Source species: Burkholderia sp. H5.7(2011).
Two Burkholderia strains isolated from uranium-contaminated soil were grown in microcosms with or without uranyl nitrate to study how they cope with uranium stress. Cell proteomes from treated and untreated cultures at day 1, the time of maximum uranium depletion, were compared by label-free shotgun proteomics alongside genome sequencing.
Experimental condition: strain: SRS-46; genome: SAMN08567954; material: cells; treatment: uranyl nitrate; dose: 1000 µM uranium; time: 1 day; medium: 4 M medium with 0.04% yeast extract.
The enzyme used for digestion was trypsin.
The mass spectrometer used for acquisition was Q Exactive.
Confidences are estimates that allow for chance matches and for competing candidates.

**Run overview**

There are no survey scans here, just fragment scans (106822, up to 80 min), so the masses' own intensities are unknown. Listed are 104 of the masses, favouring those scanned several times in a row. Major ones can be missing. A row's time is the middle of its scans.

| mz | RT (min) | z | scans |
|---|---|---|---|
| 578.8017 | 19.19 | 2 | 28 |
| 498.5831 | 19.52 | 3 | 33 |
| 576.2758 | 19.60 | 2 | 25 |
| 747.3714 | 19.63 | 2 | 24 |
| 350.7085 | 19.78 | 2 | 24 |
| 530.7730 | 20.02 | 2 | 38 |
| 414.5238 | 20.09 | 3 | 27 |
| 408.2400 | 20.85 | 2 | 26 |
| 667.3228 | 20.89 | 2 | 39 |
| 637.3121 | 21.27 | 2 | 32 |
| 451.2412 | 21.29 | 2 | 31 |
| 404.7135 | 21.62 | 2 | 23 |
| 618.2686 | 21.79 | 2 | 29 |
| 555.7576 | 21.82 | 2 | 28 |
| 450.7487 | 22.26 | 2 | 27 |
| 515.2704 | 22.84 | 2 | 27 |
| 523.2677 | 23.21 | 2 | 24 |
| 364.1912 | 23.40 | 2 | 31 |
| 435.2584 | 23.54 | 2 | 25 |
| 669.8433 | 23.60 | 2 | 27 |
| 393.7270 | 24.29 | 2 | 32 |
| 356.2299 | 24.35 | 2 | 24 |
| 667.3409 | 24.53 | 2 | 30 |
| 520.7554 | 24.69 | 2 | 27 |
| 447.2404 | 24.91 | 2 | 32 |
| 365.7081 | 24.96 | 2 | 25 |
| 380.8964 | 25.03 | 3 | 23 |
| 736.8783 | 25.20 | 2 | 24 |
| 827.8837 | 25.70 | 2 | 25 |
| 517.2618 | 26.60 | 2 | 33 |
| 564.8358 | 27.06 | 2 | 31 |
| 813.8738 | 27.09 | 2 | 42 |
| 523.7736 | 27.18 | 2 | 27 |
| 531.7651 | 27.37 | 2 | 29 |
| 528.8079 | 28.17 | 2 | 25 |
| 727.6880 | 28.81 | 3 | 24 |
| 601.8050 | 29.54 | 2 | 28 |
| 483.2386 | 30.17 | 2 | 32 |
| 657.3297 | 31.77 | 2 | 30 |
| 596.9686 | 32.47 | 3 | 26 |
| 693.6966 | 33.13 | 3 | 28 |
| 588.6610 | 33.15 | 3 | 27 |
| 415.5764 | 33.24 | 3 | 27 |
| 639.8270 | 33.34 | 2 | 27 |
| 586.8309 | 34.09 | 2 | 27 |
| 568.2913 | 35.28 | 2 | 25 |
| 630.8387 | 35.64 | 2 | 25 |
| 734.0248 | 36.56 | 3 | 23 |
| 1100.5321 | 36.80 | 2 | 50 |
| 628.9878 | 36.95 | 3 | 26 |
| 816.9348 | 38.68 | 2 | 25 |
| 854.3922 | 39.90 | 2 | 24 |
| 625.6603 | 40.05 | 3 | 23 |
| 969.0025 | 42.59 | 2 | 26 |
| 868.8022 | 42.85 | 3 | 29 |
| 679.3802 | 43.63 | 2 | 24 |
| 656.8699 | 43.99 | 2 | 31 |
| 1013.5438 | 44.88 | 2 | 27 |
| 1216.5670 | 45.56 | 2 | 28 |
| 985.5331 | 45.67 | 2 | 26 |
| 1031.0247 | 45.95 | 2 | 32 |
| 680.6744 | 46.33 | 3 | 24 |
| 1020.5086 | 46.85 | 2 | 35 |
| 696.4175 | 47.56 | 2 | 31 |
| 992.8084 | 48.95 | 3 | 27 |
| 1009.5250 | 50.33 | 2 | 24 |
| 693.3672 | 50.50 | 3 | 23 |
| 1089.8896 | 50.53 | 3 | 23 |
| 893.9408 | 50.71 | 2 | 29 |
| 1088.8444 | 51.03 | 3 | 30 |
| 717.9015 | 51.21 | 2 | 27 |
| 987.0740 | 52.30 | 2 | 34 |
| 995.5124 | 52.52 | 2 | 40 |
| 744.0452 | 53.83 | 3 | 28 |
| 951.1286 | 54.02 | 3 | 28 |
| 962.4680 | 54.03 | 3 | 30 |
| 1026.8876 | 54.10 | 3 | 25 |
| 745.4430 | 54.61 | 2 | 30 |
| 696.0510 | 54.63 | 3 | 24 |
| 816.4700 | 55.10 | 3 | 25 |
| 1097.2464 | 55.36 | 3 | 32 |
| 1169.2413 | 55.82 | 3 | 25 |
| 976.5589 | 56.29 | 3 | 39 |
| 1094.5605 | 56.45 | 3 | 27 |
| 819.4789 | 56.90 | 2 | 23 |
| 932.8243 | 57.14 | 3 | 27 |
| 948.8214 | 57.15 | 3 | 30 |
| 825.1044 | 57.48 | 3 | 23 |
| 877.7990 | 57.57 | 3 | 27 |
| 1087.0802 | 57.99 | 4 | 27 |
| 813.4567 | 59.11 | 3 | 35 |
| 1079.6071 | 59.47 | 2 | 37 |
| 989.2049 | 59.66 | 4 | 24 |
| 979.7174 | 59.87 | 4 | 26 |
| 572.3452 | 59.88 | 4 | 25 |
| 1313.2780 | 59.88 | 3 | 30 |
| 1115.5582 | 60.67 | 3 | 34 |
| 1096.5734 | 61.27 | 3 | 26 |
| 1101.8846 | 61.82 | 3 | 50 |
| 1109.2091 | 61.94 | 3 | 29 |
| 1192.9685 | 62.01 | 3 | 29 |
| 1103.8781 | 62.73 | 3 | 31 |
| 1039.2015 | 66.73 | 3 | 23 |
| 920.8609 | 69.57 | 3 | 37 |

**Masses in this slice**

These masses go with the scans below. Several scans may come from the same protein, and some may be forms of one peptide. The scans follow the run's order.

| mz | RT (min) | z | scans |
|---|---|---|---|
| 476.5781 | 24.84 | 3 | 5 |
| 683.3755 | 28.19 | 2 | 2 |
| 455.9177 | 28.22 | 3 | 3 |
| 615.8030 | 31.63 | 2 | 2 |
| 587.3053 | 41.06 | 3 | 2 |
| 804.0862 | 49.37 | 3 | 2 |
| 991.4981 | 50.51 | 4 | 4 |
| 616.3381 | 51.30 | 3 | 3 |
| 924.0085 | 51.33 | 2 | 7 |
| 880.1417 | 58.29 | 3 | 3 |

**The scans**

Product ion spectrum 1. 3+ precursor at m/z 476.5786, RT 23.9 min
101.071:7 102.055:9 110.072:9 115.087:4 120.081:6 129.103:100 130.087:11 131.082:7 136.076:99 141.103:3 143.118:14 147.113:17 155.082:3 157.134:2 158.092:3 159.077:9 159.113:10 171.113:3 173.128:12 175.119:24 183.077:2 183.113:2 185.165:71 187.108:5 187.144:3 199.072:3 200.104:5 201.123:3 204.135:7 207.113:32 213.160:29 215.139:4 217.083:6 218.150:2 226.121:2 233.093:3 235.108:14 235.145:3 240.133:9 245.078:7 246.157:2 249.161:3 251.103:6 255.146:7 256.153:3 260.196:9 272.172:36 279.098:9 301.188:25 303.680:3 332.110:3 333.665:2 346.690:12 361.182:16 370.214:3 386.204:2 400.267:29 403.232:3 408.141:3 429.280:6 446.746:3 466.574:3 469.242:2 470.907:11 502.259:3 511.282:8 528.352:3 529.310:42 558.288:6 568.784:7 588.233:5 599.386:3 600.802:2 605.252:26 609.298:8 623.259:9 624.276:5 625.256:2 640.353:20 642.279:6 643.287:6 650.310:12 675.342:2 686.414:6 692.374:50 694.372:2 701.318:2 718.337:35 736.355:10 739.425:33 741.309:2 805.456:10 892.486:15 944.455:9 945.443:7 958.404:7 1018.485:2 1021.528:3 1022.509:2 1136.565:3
Explained peaks:
175.119,y1
272.172,y2
400.267,y3
529.310,y4
692.374,y5
346.690,y5^2
805.456,y6
403.232,y6^2
892.486,y7
446.746,y7^2
1021.528,y8
1136.565,y9
568.784,y9^2
650.310,y10^2
623.259,b5
736.355,b6
158.092,y1-NH3
255.146,y2-NH3
256.153,y4-H2O^2
675.342,y5-NH3
502.259,y8-H2O^2
605.252,b5-H2O
718.337,b6-H2O
470.907,prec-NH3^3
332.110,DES internal
408.141,YDE internal
102.055,immonium E
136.076,immonium Y
Match: KYDESLYEKPR, probability 0.99
Protein: a variant or close relative of GTPase Obg (cgtA, A0AA89CG88, Burkholderia cepacia)

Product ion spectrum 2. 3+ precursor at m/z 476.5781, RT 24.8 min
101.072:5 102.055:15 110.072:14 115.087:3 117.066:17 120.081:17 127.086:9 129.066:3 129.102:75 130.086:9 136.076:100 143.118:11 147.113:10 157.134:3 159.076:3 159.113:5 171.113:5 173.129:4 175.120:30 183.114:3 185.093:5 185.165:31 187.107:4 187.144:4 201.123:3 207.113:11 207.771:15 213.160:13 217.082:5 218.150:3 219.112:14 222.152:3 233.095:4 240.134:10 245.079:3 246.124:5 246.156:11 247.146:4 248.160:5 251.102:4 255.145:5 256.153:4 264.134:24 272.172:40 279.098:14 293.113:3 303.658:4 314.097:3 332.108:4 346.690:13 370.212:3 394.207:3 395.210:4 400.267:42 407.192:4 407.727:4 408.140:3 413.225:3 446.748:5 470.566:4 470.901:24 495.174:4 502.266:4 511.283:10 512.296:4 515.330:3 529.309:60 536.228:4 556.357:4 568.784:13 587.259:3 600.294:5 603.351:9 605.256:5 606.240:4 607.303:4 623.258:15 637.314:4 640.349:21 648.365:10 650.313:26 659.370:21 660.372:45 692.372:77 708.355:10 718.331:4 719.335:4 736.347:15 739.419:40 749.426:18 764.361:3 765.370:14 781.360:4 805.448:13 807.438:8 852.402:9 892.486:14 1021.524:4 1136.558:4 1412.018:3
Same precursor as scan 1. Shared peaks include scan 1's y5^2, y6, y7, y7^2, y8, y9, y9^2 and y10^2.
Explained peaks:
175.120,y1
272.172,y2
400.267,y3
529.309,y4
692.372,y5
346.690,y5^2
805.448,y6
892.486,y7
446.748,y7^2
1021.524,y8
1136.558,y9
568.784,y9^2
650.313,y10^2
407.192,b3
736.347,b6
255.145,y2-NH3
256.153,y4-H2O^2
502.266,y8-H2O^2
605.256,b5-H2O
606.240,b5-NH3
708.355,a6
470.901,prec-NH3^3
173.129,SL-CO internal
183.114,SL-H2O internal
201.123,SL internal
217.082,ES internal
251.102,YD-CO internal
279.098,YD internal
293.113,YE internal
314.097,DES-H2O internal
332.108,DES internal
408.140,YDE internal
495.174,YDES internal
102.055,immonium E
136.076,immonium Y
Match: KYDESLYEKPR, probability 0.99
Protein: a variant or close relative of GTPase Obg (cgtA, A0AA89CG88, Burkholderia cepacia)

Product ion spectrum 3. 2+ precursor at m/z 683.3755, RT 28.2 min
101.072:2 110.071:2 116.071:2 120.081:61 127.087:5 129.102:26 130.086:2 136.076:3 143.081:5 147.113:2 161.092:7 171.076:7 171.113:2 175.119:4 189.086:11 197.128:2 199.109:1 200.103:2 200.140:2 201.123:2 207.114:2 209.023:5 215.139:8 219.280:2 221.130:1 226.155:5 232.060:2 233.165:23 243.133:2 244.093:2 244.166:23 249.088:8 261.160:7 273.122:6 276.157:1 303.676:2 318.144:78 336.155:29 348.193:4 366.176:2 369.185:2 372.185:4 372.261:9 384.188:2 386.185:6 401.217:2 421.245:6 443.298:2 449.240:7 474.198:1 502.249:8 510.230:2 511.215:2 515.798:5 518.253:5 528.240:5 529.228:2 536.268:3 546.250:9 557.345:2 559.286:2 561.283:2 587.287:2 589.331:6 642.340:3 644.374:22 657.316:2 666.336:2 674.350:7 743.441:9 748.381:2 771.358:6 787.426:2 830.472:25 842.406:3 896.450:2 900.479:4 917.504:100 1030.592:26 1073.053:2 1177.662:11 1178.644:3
Explained peaks:
147.113,y1
244.166,y2
372.261,y3
443.298,y4
557.345,y5
644.374,y6
743.441,y7
830.472,y8
917.504,y9
1030.592,y10
515.798,y10^2
1177.662,y11
589.331,y11^2
189.086,b2
336.155,b3
449.240,b4
536.268,b5
129.102,y1-H2O
130.086,y1-NH3
226.155,y2-H2O
900.479,y9-NH3
171.076,b2-H2O
318.144,b3-H2O
161.092,a2
421.245,a4
200.140,AK internal
201.123,IS internal
233.165,FI-CO internal
261.160,FI internal
273.122,SNA internal
348.193,FIS internal
372.185,VSNA internal
401.217,SNAK internal
120.081,immonium F
Match: STFISSVSNAKPK, probability 0.99
Protein: GTPase Obg (cgtA, A0AA89CG88, Burkholderia cepacia)

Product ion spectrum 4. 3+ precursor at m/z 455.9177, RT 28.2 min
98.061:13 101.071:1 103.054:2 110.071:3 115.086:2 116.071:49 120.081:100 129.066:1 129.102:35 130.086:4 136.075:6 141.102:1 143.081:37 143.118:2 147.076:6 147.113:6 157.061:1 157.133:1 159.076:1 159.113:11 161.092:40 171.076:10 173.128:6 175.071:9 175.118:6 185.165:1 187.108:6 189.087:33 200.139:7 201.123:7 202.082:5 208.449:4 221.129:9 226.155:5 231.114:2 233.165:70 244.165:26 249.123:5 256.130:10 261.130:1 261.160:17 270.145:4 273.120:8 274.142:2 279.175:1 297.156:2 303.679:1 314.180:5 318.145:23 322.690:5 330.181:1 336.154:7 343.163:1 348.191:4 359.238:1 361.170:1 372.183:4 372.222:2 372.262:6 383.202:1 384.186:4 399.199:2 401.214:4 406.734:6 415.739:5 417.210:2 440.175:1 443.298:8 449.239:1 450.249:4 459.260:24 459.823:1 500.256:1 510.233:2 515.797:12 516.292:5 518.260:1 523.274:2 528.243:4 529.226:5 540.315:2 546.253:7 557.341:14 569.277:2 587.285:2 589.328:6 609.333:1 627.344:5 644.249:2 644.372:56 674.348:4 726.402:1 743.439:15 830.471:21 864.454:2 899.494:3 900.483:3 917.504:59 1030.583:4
Same neutral mass as scan 3, in a different charge state and at about the same time. Shared peaks include scan 3's y5, y6, y7, y8, y9, y10, y10^2 and y11^2.
Explained peaks:
147.113,y1
244.165,y2
372.262,y3
443.298,y4
557.341,y5
279.175,y5^2
644.372,y6
322.690,y6^2
743.439,y7
372.222,y7^2
830.471,y8
415.739,y8^2
917.504,y9
459.260,y9^2
1030.583,y10
515.797,y10^2
589.328,y11^2
189.087,b2
336.154,b3
449.239,b4
129.102,y1-H2O
130.086,y1-NH3
226.155,y2-H2O
540.315,y5-NH3
627.344,y6-NH3
314.180,y6-NH3^2
406.734,y8-H2O^2
899.494,y9-H2O
900.483,y9-NH3
171.076,b2-H2O
318.145,b3-H2O
518.260,b5-H2O
161.092,a2
147.076,SS-CO internal
157.061,SS-H2O internal
159.113,SV-CO internal
173.128,IS-CO internal
175.071,SS internal
187.108,SV internal
200.139,AK internal
201.123,IS internal
202.082,SN internal
221.129,TF-CO internal
231.114,TF-H2O internal
233.165,FI-CO internal
249.123,TF internal
261.160,FI internal
273.120,SNA internal
330.181,FIS-H2O internal
348.191,FIS internal
361.170,SSVS internal
401.214,SNAK internal
120.081,immonium F
Match: STFISSVSNAKPK, probability 0.99
Protein: GTPase Obg (cgtA, A0AA89CG88, Burkholderia cepacia)

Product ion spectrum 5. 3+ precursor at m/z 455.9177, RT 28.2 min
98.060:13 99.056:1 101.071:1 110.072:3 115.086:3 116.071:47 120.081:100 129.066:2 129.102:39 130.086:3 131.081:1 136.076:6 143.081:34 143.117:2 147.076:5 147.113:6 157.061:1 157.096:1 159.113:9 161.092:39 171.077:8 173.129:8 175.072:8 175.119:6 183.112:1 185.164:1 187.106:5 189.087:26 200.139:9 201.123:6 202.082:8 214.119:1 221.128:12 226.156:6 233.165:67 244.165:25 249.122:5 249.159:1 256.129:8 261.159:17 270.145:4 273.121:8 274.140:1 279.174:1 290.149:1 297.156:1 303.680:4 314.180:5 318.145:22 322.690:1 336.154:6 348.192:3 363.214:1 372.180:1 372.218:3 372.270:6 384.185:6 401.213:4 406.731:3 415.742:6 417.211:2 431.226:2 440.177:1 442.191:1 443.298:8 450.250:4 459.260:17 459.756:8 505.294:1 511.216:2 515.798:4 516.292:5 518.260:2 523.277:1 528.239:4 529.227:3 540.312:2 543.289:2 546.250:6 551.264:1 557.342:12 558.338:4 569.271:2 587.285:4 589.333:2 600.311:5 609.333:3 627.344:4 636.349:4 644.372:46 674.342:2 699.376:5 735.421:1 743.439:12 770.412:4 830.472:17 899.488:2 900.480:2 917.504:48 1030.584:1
Same precursor as scan 4 and at about the same time. The peaks in common include that scan's y7, y8, y8^2, y9, y9^2, y10, y10^2 and y11^2.
Explained peaks:
147.113,y1
244.165,y2
443.298,y4
557.342,y5
279.174,y5^2
644.372,y6
322.690,y6^2
743.439,y7
830.472,y8
415.742,y8^2
917.504,y9
459.260,y9^2
1030.584,y10
515.798,y10^2
589.333,y11^2
189.087,b2
336.154,b3
129.102,y1-H2O
130.086,y1-NH3
226.156,y2-H2O
540.312,y5-NH3
627.344,y6-NH3
314.180,y6-NH3^2
363.214,y7-H2O^2
406.731,y8-H2O^2
899.488,y9-H2O
900.480,y9-NH3
171.077,b2-H2O
318.145,b3-H2O
431.226,b4-H2O
518.260,b5-H2O
161.092,a2
147.076,SS-CO internal
157.061,SS-H2O internal
159.113,SV-CO internal
173.129,IS-CO internal
175.072,SS internal
183.112,IS-H2O internal
187.106,SV internal
200.139,AK internal
201.123,IS internal
202.082,SN internal
221.128,TF-CO internal
233.165,FI-CO internal
249.122,TF internal
256.129,SSV-H2O internal
261.159,FI internal
273.121,SNA internal
274.140,SSV internal
348.192,FIS internal
401.213,SNAK internal
120.081,immonium F
Match: STFISSVSNAKPK, probability 0.99
Protein: GTPase Obg (cgtA, A0AA89CG88, Burkholderia cepacia)

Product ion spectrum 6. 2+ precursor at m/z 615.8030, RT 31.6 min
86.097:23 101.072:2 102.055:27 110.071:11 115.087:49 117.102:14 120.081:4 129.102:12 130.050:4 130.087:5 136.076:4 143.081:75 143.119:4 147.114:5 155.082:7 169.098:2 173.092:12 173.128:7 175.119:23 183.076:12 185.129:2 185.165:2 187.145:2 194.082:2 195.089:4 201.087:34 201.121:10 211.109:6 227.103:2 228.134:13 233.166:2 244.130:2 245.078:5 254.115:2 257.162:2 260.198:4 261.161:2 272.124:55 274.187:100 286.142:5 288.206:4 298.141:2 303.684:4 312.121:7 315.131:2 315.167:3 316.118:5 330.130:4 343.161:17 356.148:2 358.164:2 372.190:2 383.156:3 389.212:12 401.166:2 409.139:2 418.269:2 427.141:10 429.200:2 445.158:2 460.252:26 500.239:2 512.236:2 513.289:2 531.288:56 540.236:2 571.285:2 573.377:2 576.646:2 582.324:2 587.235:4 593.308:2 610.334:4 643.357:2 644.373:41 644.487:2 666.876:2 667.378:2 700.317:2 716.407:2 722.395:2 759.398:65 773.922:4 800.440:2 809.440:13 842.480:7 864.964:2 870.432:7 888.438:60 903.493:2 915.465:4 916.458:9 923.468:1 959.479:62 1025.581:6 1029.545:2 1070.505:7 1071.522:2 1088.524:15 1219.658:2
Explained peaks:
175.119,y1
274.187,y2
389.212,y3
460.252,y4
531.288,y5
644.373,y6
759.398,y7
888.438,y8
959.479,y9
1088.524,y10
143.081,b2
272.124,b3
343.161,b4
587.235,b6
700.317,b7
257.162,y2-NH3
372.190,y3-NH3
870.432,y8-H2O
1070.505,y10-H2O
254.115,b3-H2O
115.087,a2
244.130,a3
315.167,a4
173.092,AE-CO internal
183.076,AE-H2O internal
185.129,LA internal
201.087,AE internal
245.078,ED internal
286.142,ADV internal
312.121,EAE-H2O internal
330.130,EAE internal
401.166,AEAE internal
429.200,AEDL internal
445.158,EAED internal
86.097,immonium L/I
102.055,immonium E
Match: AAEAEDLAADVR, probability 0.99
Protein: GTPase Obg (cgtA, A0AA89CG88, Burkholderia cepacia)

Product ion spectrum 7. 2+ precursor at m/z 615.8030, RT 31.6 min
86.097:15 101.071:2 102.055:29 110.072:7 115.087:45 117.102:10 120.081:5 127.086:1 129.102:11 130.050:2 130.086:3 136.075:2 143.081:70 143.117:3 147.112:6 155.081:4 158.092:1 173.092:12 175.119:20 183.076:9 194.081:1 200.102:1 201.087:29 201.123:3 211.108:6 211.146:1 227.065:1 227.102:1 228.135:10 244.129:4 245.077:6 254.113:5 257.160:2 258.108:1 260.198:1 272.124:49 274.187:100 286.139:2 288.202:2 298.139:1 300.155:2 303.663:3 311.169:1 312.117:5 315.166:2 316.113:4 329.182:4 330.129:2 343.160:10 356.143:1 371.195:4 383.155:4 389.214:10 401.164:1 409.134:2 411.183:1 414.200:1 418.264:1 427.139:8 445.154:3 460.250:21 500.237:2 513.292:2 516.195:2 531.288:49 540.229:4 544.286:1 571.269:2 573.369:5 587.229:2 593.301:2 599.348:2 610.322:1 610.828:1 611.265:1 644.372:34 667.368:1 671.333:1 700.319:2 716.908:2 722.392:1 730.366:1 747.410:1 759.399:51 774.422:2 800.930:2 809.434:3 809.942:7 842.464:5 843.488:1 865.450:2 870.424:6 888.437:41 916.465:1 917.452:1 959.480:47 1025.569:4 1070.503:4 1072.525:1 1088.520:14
Same precursor as scan 6 and at about the same time. The peaks in common include that scan's y3, y4, y5, y6, y7, y8, y9 and y10.
Explained peaks:
175.119,y1
274.187,y2
389.214,y3
460.250,y4
531.288,y5
644.372,y6
759.399,y7
888.437,y8
959.480,y9
1088.520,y10
143.081,b2
272.124,b3
343.160,b4
587.229,b6
700.319,b7
158.092,y1-NH3
257.160,y2-NH3
371.195,y7-H2O^2
870.424,y8-H2O
1070.503,y10-H2O
254.113,b3-H2O
115.087,a2
244.129,a3
315.166,a4
173.092,AE-CO internal
183.076,AE-H2O internal
201.087,AE internal
227.065,ED-H2O internal
245.077,ED internal
258.108,AAD internal
286.139,ADV internal
300.155,DLA internal
312.117,EAE-H2O internal
316.113,AED internal
330.129,EAE internal
401.164,AEAE internal
445.154,EAED internal
86.097,immonium L/I
102.055,immonium E
Match: AAEAEDLAADVR, probability 0.99
Protein: GTPase Obg (cgtA, A0AA89CG88, Burkholderia cepacia)

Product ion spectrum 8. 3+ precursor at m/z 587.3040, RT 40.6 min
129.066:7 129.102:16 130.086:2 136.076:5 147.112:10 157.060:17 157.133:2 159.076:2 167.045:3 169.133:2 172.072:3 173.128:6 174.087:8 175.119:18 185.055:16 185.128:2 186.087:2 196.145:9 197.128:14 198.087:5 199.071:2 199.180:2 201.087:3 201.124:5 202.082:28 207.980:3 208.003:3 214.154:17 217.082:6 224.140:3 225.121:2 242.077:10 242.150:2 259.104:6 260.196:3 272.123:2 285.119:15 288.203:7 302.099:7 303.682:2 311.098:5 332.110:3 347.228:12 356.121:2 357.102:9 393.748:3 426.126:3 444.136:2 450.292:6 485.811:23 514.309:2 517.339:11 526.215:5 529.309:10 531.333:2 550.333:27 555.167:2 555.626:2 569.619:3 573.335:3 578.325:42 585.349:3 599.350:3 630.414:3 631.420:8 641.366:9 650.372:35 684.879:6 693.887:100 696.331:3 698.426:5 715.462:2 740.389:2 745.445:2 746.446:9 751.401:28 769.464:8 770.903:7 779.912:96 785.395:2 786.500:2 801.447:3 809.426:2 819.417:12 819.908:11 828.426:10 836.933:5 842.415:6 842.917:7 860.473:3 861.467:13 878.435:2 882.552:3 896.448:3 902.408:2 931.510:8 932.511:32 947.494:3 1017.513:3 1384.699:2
Explained peaks:
175.119,y1
531.333,y4
715.462,y6
786.500,y7
393.748,y7^2
450.292,y8^2
485.811,y9^2
550.333,y10^2
650.372,y12^2
693.887,y13^2
751.401,y14^2
779.912,y15^2
836.933,y16^2
202.082,b2
259.104,b3
514.309,y4-NH3
585.349,y5-NH3
698.426,y6-NH3
769.464,y7-NH3
882.552,y8-NH3
641.366,y12-H2O^2
684.879,y13-H2O^2
770.903,y15-H2O^2
828.426,y16-NH3^2
185.055,b2-NH3
242.077,b3-NH3
356.121,b4-H2O
357.102,b4-NH3
444.136,b5-NH3
174.087,a2
157.133,AL-CO internal
159.076,AS internal
172.072,NG internal
173.128,SL-CO internal
185.128,AL internal
199.071,SE-H2O internal
201.087,EA internal
201.124,SL internal
217.082,SE internal
272.123,AEA internal
332.110,DSE internal
Match: SNGDSEAEALALASLRR, probability 0.99
Protein: Energy transducer TonB (VL15_27070, A0A0J5WMN1, Burkholderia cepacia)
Likely co-fragmented peptide: QIADDLGISIK (2+, m/z 586.83): y1 147.112, b2 242.150, y2 260.196, y3 347.228, y6 630.414, y7 745.445, y8 860.473, y9 931.510

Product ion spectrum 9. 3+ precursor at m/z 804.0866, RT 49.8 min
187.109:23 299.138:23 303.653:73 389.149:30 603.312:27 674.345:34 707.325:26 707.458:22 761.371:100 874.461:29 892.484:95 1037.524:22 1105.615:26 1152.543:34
Explained peaks: -
Match: not identified

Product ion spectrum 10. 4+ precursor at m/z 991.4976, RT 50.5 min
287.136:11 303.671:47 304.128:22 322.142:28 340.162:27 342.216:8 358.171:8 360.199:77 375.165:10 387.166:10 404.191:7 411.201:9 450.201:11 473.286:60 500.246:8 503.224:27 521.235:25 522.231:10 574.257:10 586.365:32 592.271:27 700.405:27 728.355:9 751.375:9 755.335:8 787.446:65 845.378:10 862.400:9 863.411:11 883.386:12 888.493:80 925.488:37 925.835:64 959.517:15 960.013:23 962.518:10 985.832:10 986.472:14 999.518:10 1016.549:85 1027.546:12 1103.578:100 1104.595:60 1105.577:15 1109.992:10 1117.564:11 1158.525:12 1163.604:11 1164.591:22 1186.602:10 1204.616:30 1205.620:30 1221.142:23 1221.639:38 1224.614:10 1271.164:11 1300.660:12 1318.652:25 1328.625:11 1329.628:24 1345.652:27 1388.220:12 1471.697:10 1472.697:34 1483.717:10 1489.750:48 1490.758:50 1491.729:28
Explained peaks: -
Match: not identified

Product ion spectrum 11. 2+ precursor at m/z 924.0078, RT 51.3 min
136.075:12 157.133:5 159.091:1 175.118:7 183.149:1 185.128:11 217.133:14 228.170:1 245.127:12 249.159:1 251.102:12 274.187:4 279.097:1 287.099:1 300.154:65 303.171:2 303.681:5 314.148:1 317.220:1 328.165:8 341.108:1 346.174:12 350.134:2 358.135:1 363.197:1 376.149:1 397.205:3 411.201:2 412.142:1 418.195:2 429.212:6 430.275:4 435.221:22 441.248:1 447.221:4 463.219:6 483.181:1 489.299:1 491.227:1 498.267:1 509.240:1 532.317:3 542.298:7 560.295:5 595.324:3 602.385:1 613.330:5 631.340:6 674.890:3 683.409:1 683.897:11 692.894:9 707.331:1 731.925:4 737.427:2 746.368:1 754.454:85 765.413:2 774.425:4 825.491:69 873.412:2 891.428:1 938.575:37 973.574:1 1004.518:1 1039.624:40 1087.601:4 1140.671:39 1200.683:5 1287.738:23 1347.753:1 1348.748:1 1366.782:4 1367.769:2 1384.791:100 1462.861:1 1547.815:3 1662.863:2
Explained peaks:
175.118,y1
274.187,y2
430.275,y4
754.454,y7
825.491,y8
938.575,y9
1039.624,y10
1140.671,y11
1287.738,y12
1384.791,y13
692.894,y13^2
774.425,y14^2
1662.863,y15
185.128,b2
300.154,b3
463.219,b4
707.331,b6
737.427,y7-NH3
1366.782,y13-H2O
1367.769,y13-NH3
683.897,y13-H2O^2
891.428,b8-H2O
157.133,a2
435.221,a4
217.133,PF-CO internal
245.127,PF internal
251.102,DY-CO internal
279.097,DY internal
328.165,PFT-H2O internal
346.174,PFT internal
350.134,ADY internal
376.149,DYP internal
447.221,PFTT internal
509.240,YPFT internal
631.340,PFTTLA internal
136.075,immonium Y
Match: IADYPFTTLAPNLGVVR, probability 0.99
Protein: GTPase Obg (cgtA, A0AA89CG88, Burkholderia cepacia)

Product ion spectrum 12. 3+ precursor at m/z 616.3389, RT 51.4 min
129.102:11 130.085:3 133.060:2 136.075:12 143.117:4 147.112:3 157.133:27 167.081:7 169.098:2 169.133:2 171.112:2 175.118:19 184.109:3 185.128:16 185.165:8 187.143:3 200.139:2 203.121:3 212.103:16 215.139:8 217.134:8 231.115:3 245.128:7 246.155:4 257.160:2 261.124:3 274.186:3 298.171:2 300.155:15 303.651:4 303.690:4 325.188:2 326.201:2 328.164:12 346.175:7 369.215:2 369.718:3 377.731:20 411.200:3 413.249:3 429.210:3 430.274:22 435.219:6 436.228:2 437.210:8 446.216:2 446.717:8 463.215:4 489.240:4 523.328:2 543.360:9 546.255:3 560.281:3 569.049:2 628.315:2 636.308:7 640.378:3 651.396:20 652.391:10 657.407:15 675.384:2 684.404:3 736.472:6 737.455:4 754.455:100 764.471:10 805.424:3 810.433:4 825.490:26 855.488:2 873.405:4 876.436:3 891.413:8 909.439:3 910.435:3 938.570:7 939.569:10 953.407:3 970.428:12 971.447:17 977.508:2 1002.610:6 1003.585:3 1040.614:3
Same neutral mass as scan 11, in a different charge state and at about the same time. The peaks in common include scan 11's b3, b4, y1, y2, y4, y7, y8 and y9.
Explained peaks:
175.118,y1
274.186,y2
430.274,y4
543.360,y5
657.407,y6
754.455,y7
377.731,y7^2
825.490,y8
413.249,y8^2
938.570,y9
185.128,b2
300.155,b3
463.215,b4
909.439,b8
257.160,y2-NH3
640.378,y6-NH3
369.215,y7-NH3^2
891.413,b8-H2O
157.133,a2
435.219,a4
143.117,LG-CO internal
169.098,AP internal
171.112,LG internal
184.109,PN-CO internal
187.143,TL-CO internal
212.103,PN internal
215.139,TL internal
217.134,PF-CO internal
245.128,PF internal
261.124,YP internal
325.188,PNL internal
328.164,PFT-H2O internal
346.175,PFT internal
136.075,immonium Y
910.435,b8 iso1
Match: IADYPFTTLAPNLGVVR, probability 0.99
Protein: GTPase Obg (cgtA, A0AA89CG88, Burkholderia cepacia)
Likely co-fragmented peptide: RPVGLQIIGNYFNEAR (3+, m/z 616.34): y2 246.155, y4 489.240, y5 636.308, b6 651.396, b7 764.471, y8 970.428

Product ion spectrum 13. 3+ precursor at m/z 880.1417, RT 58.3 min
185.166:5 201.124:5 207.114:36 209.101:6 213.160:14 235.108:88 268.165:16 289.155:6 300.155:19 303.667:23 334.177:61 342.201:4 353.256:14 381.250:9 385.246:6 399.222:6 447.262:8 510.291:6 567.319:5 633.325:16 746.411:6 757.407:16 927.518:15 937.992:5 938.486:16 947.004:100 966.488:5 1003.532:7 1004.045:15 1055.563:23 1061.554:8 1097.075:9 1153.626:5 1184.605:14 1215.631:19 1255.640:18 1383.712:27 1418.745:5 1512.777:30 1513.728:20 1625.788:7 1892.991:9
Explained peaks:
757.407,y6
927.518,y8
1055.563,y10
1184.605,y11
1255.640,y12
1383.712,y14
1512.777,y15
1892.991,y19
947.004,y19^2
1003.532,y20^2
235.108,b2
334.177,b3
447.262,b4
633.325,b6
746.411,b7
937.992,y19-H2O^2
938.486,y19-NH3^2
207.114,a2
185.166,VI-CO internal
213.160,VI internal
268.165,IPG internal
300.155,IAD internal
381.250,IPGL internal
399.222,VIAD internal
510.291,PGLIE internal
Match: SFVIADIPGLIEGAAEGAGLGHQFLR, probability 0.90
Protein: GTPase Obg (cgtA, A0AA89CG88, Burkholderia cepacia)

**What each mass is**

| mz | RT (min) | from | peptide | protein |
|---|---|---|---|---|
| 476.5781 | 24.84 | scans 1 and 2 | KYDESLYEKPR | a variant or close relative of cgtA |
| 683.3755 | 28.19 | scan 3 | STFISSVSNAKPK | cgtA |
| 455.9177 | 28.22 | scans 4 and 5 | STFISSVSNAKPK | cgtA |
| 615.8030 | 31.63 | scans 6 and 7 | AAEAEDLAADVR | cgtA |
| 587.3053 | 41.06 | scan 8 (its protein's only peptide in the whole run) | SNGDSEAEALALASLRR | Energy transducer TonB (A0A0J5WMN1) (rests on one peptide) |
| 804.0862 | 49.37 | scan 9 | not assigned | - |
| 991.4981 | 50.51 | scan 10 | not assigned | - |
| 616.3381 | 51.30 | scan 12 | IADYPFTTLAPNLGVVR | cgtA |
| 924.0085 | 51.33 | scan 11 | IADYPFTTLAPNLGVVR | cgtA |
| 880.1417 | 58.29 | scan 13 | SFVIADIPGLIEGAAEGAGLGHQFLR | cgtA |

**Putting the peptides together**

- Scans 1, 2, 3, 4, 5, 6, 7, 11, 12 and 13: 5 peptides of GTPase Obg (cgtA, A0AA89CG88, Burkholderia cepacia) or of its close relatives.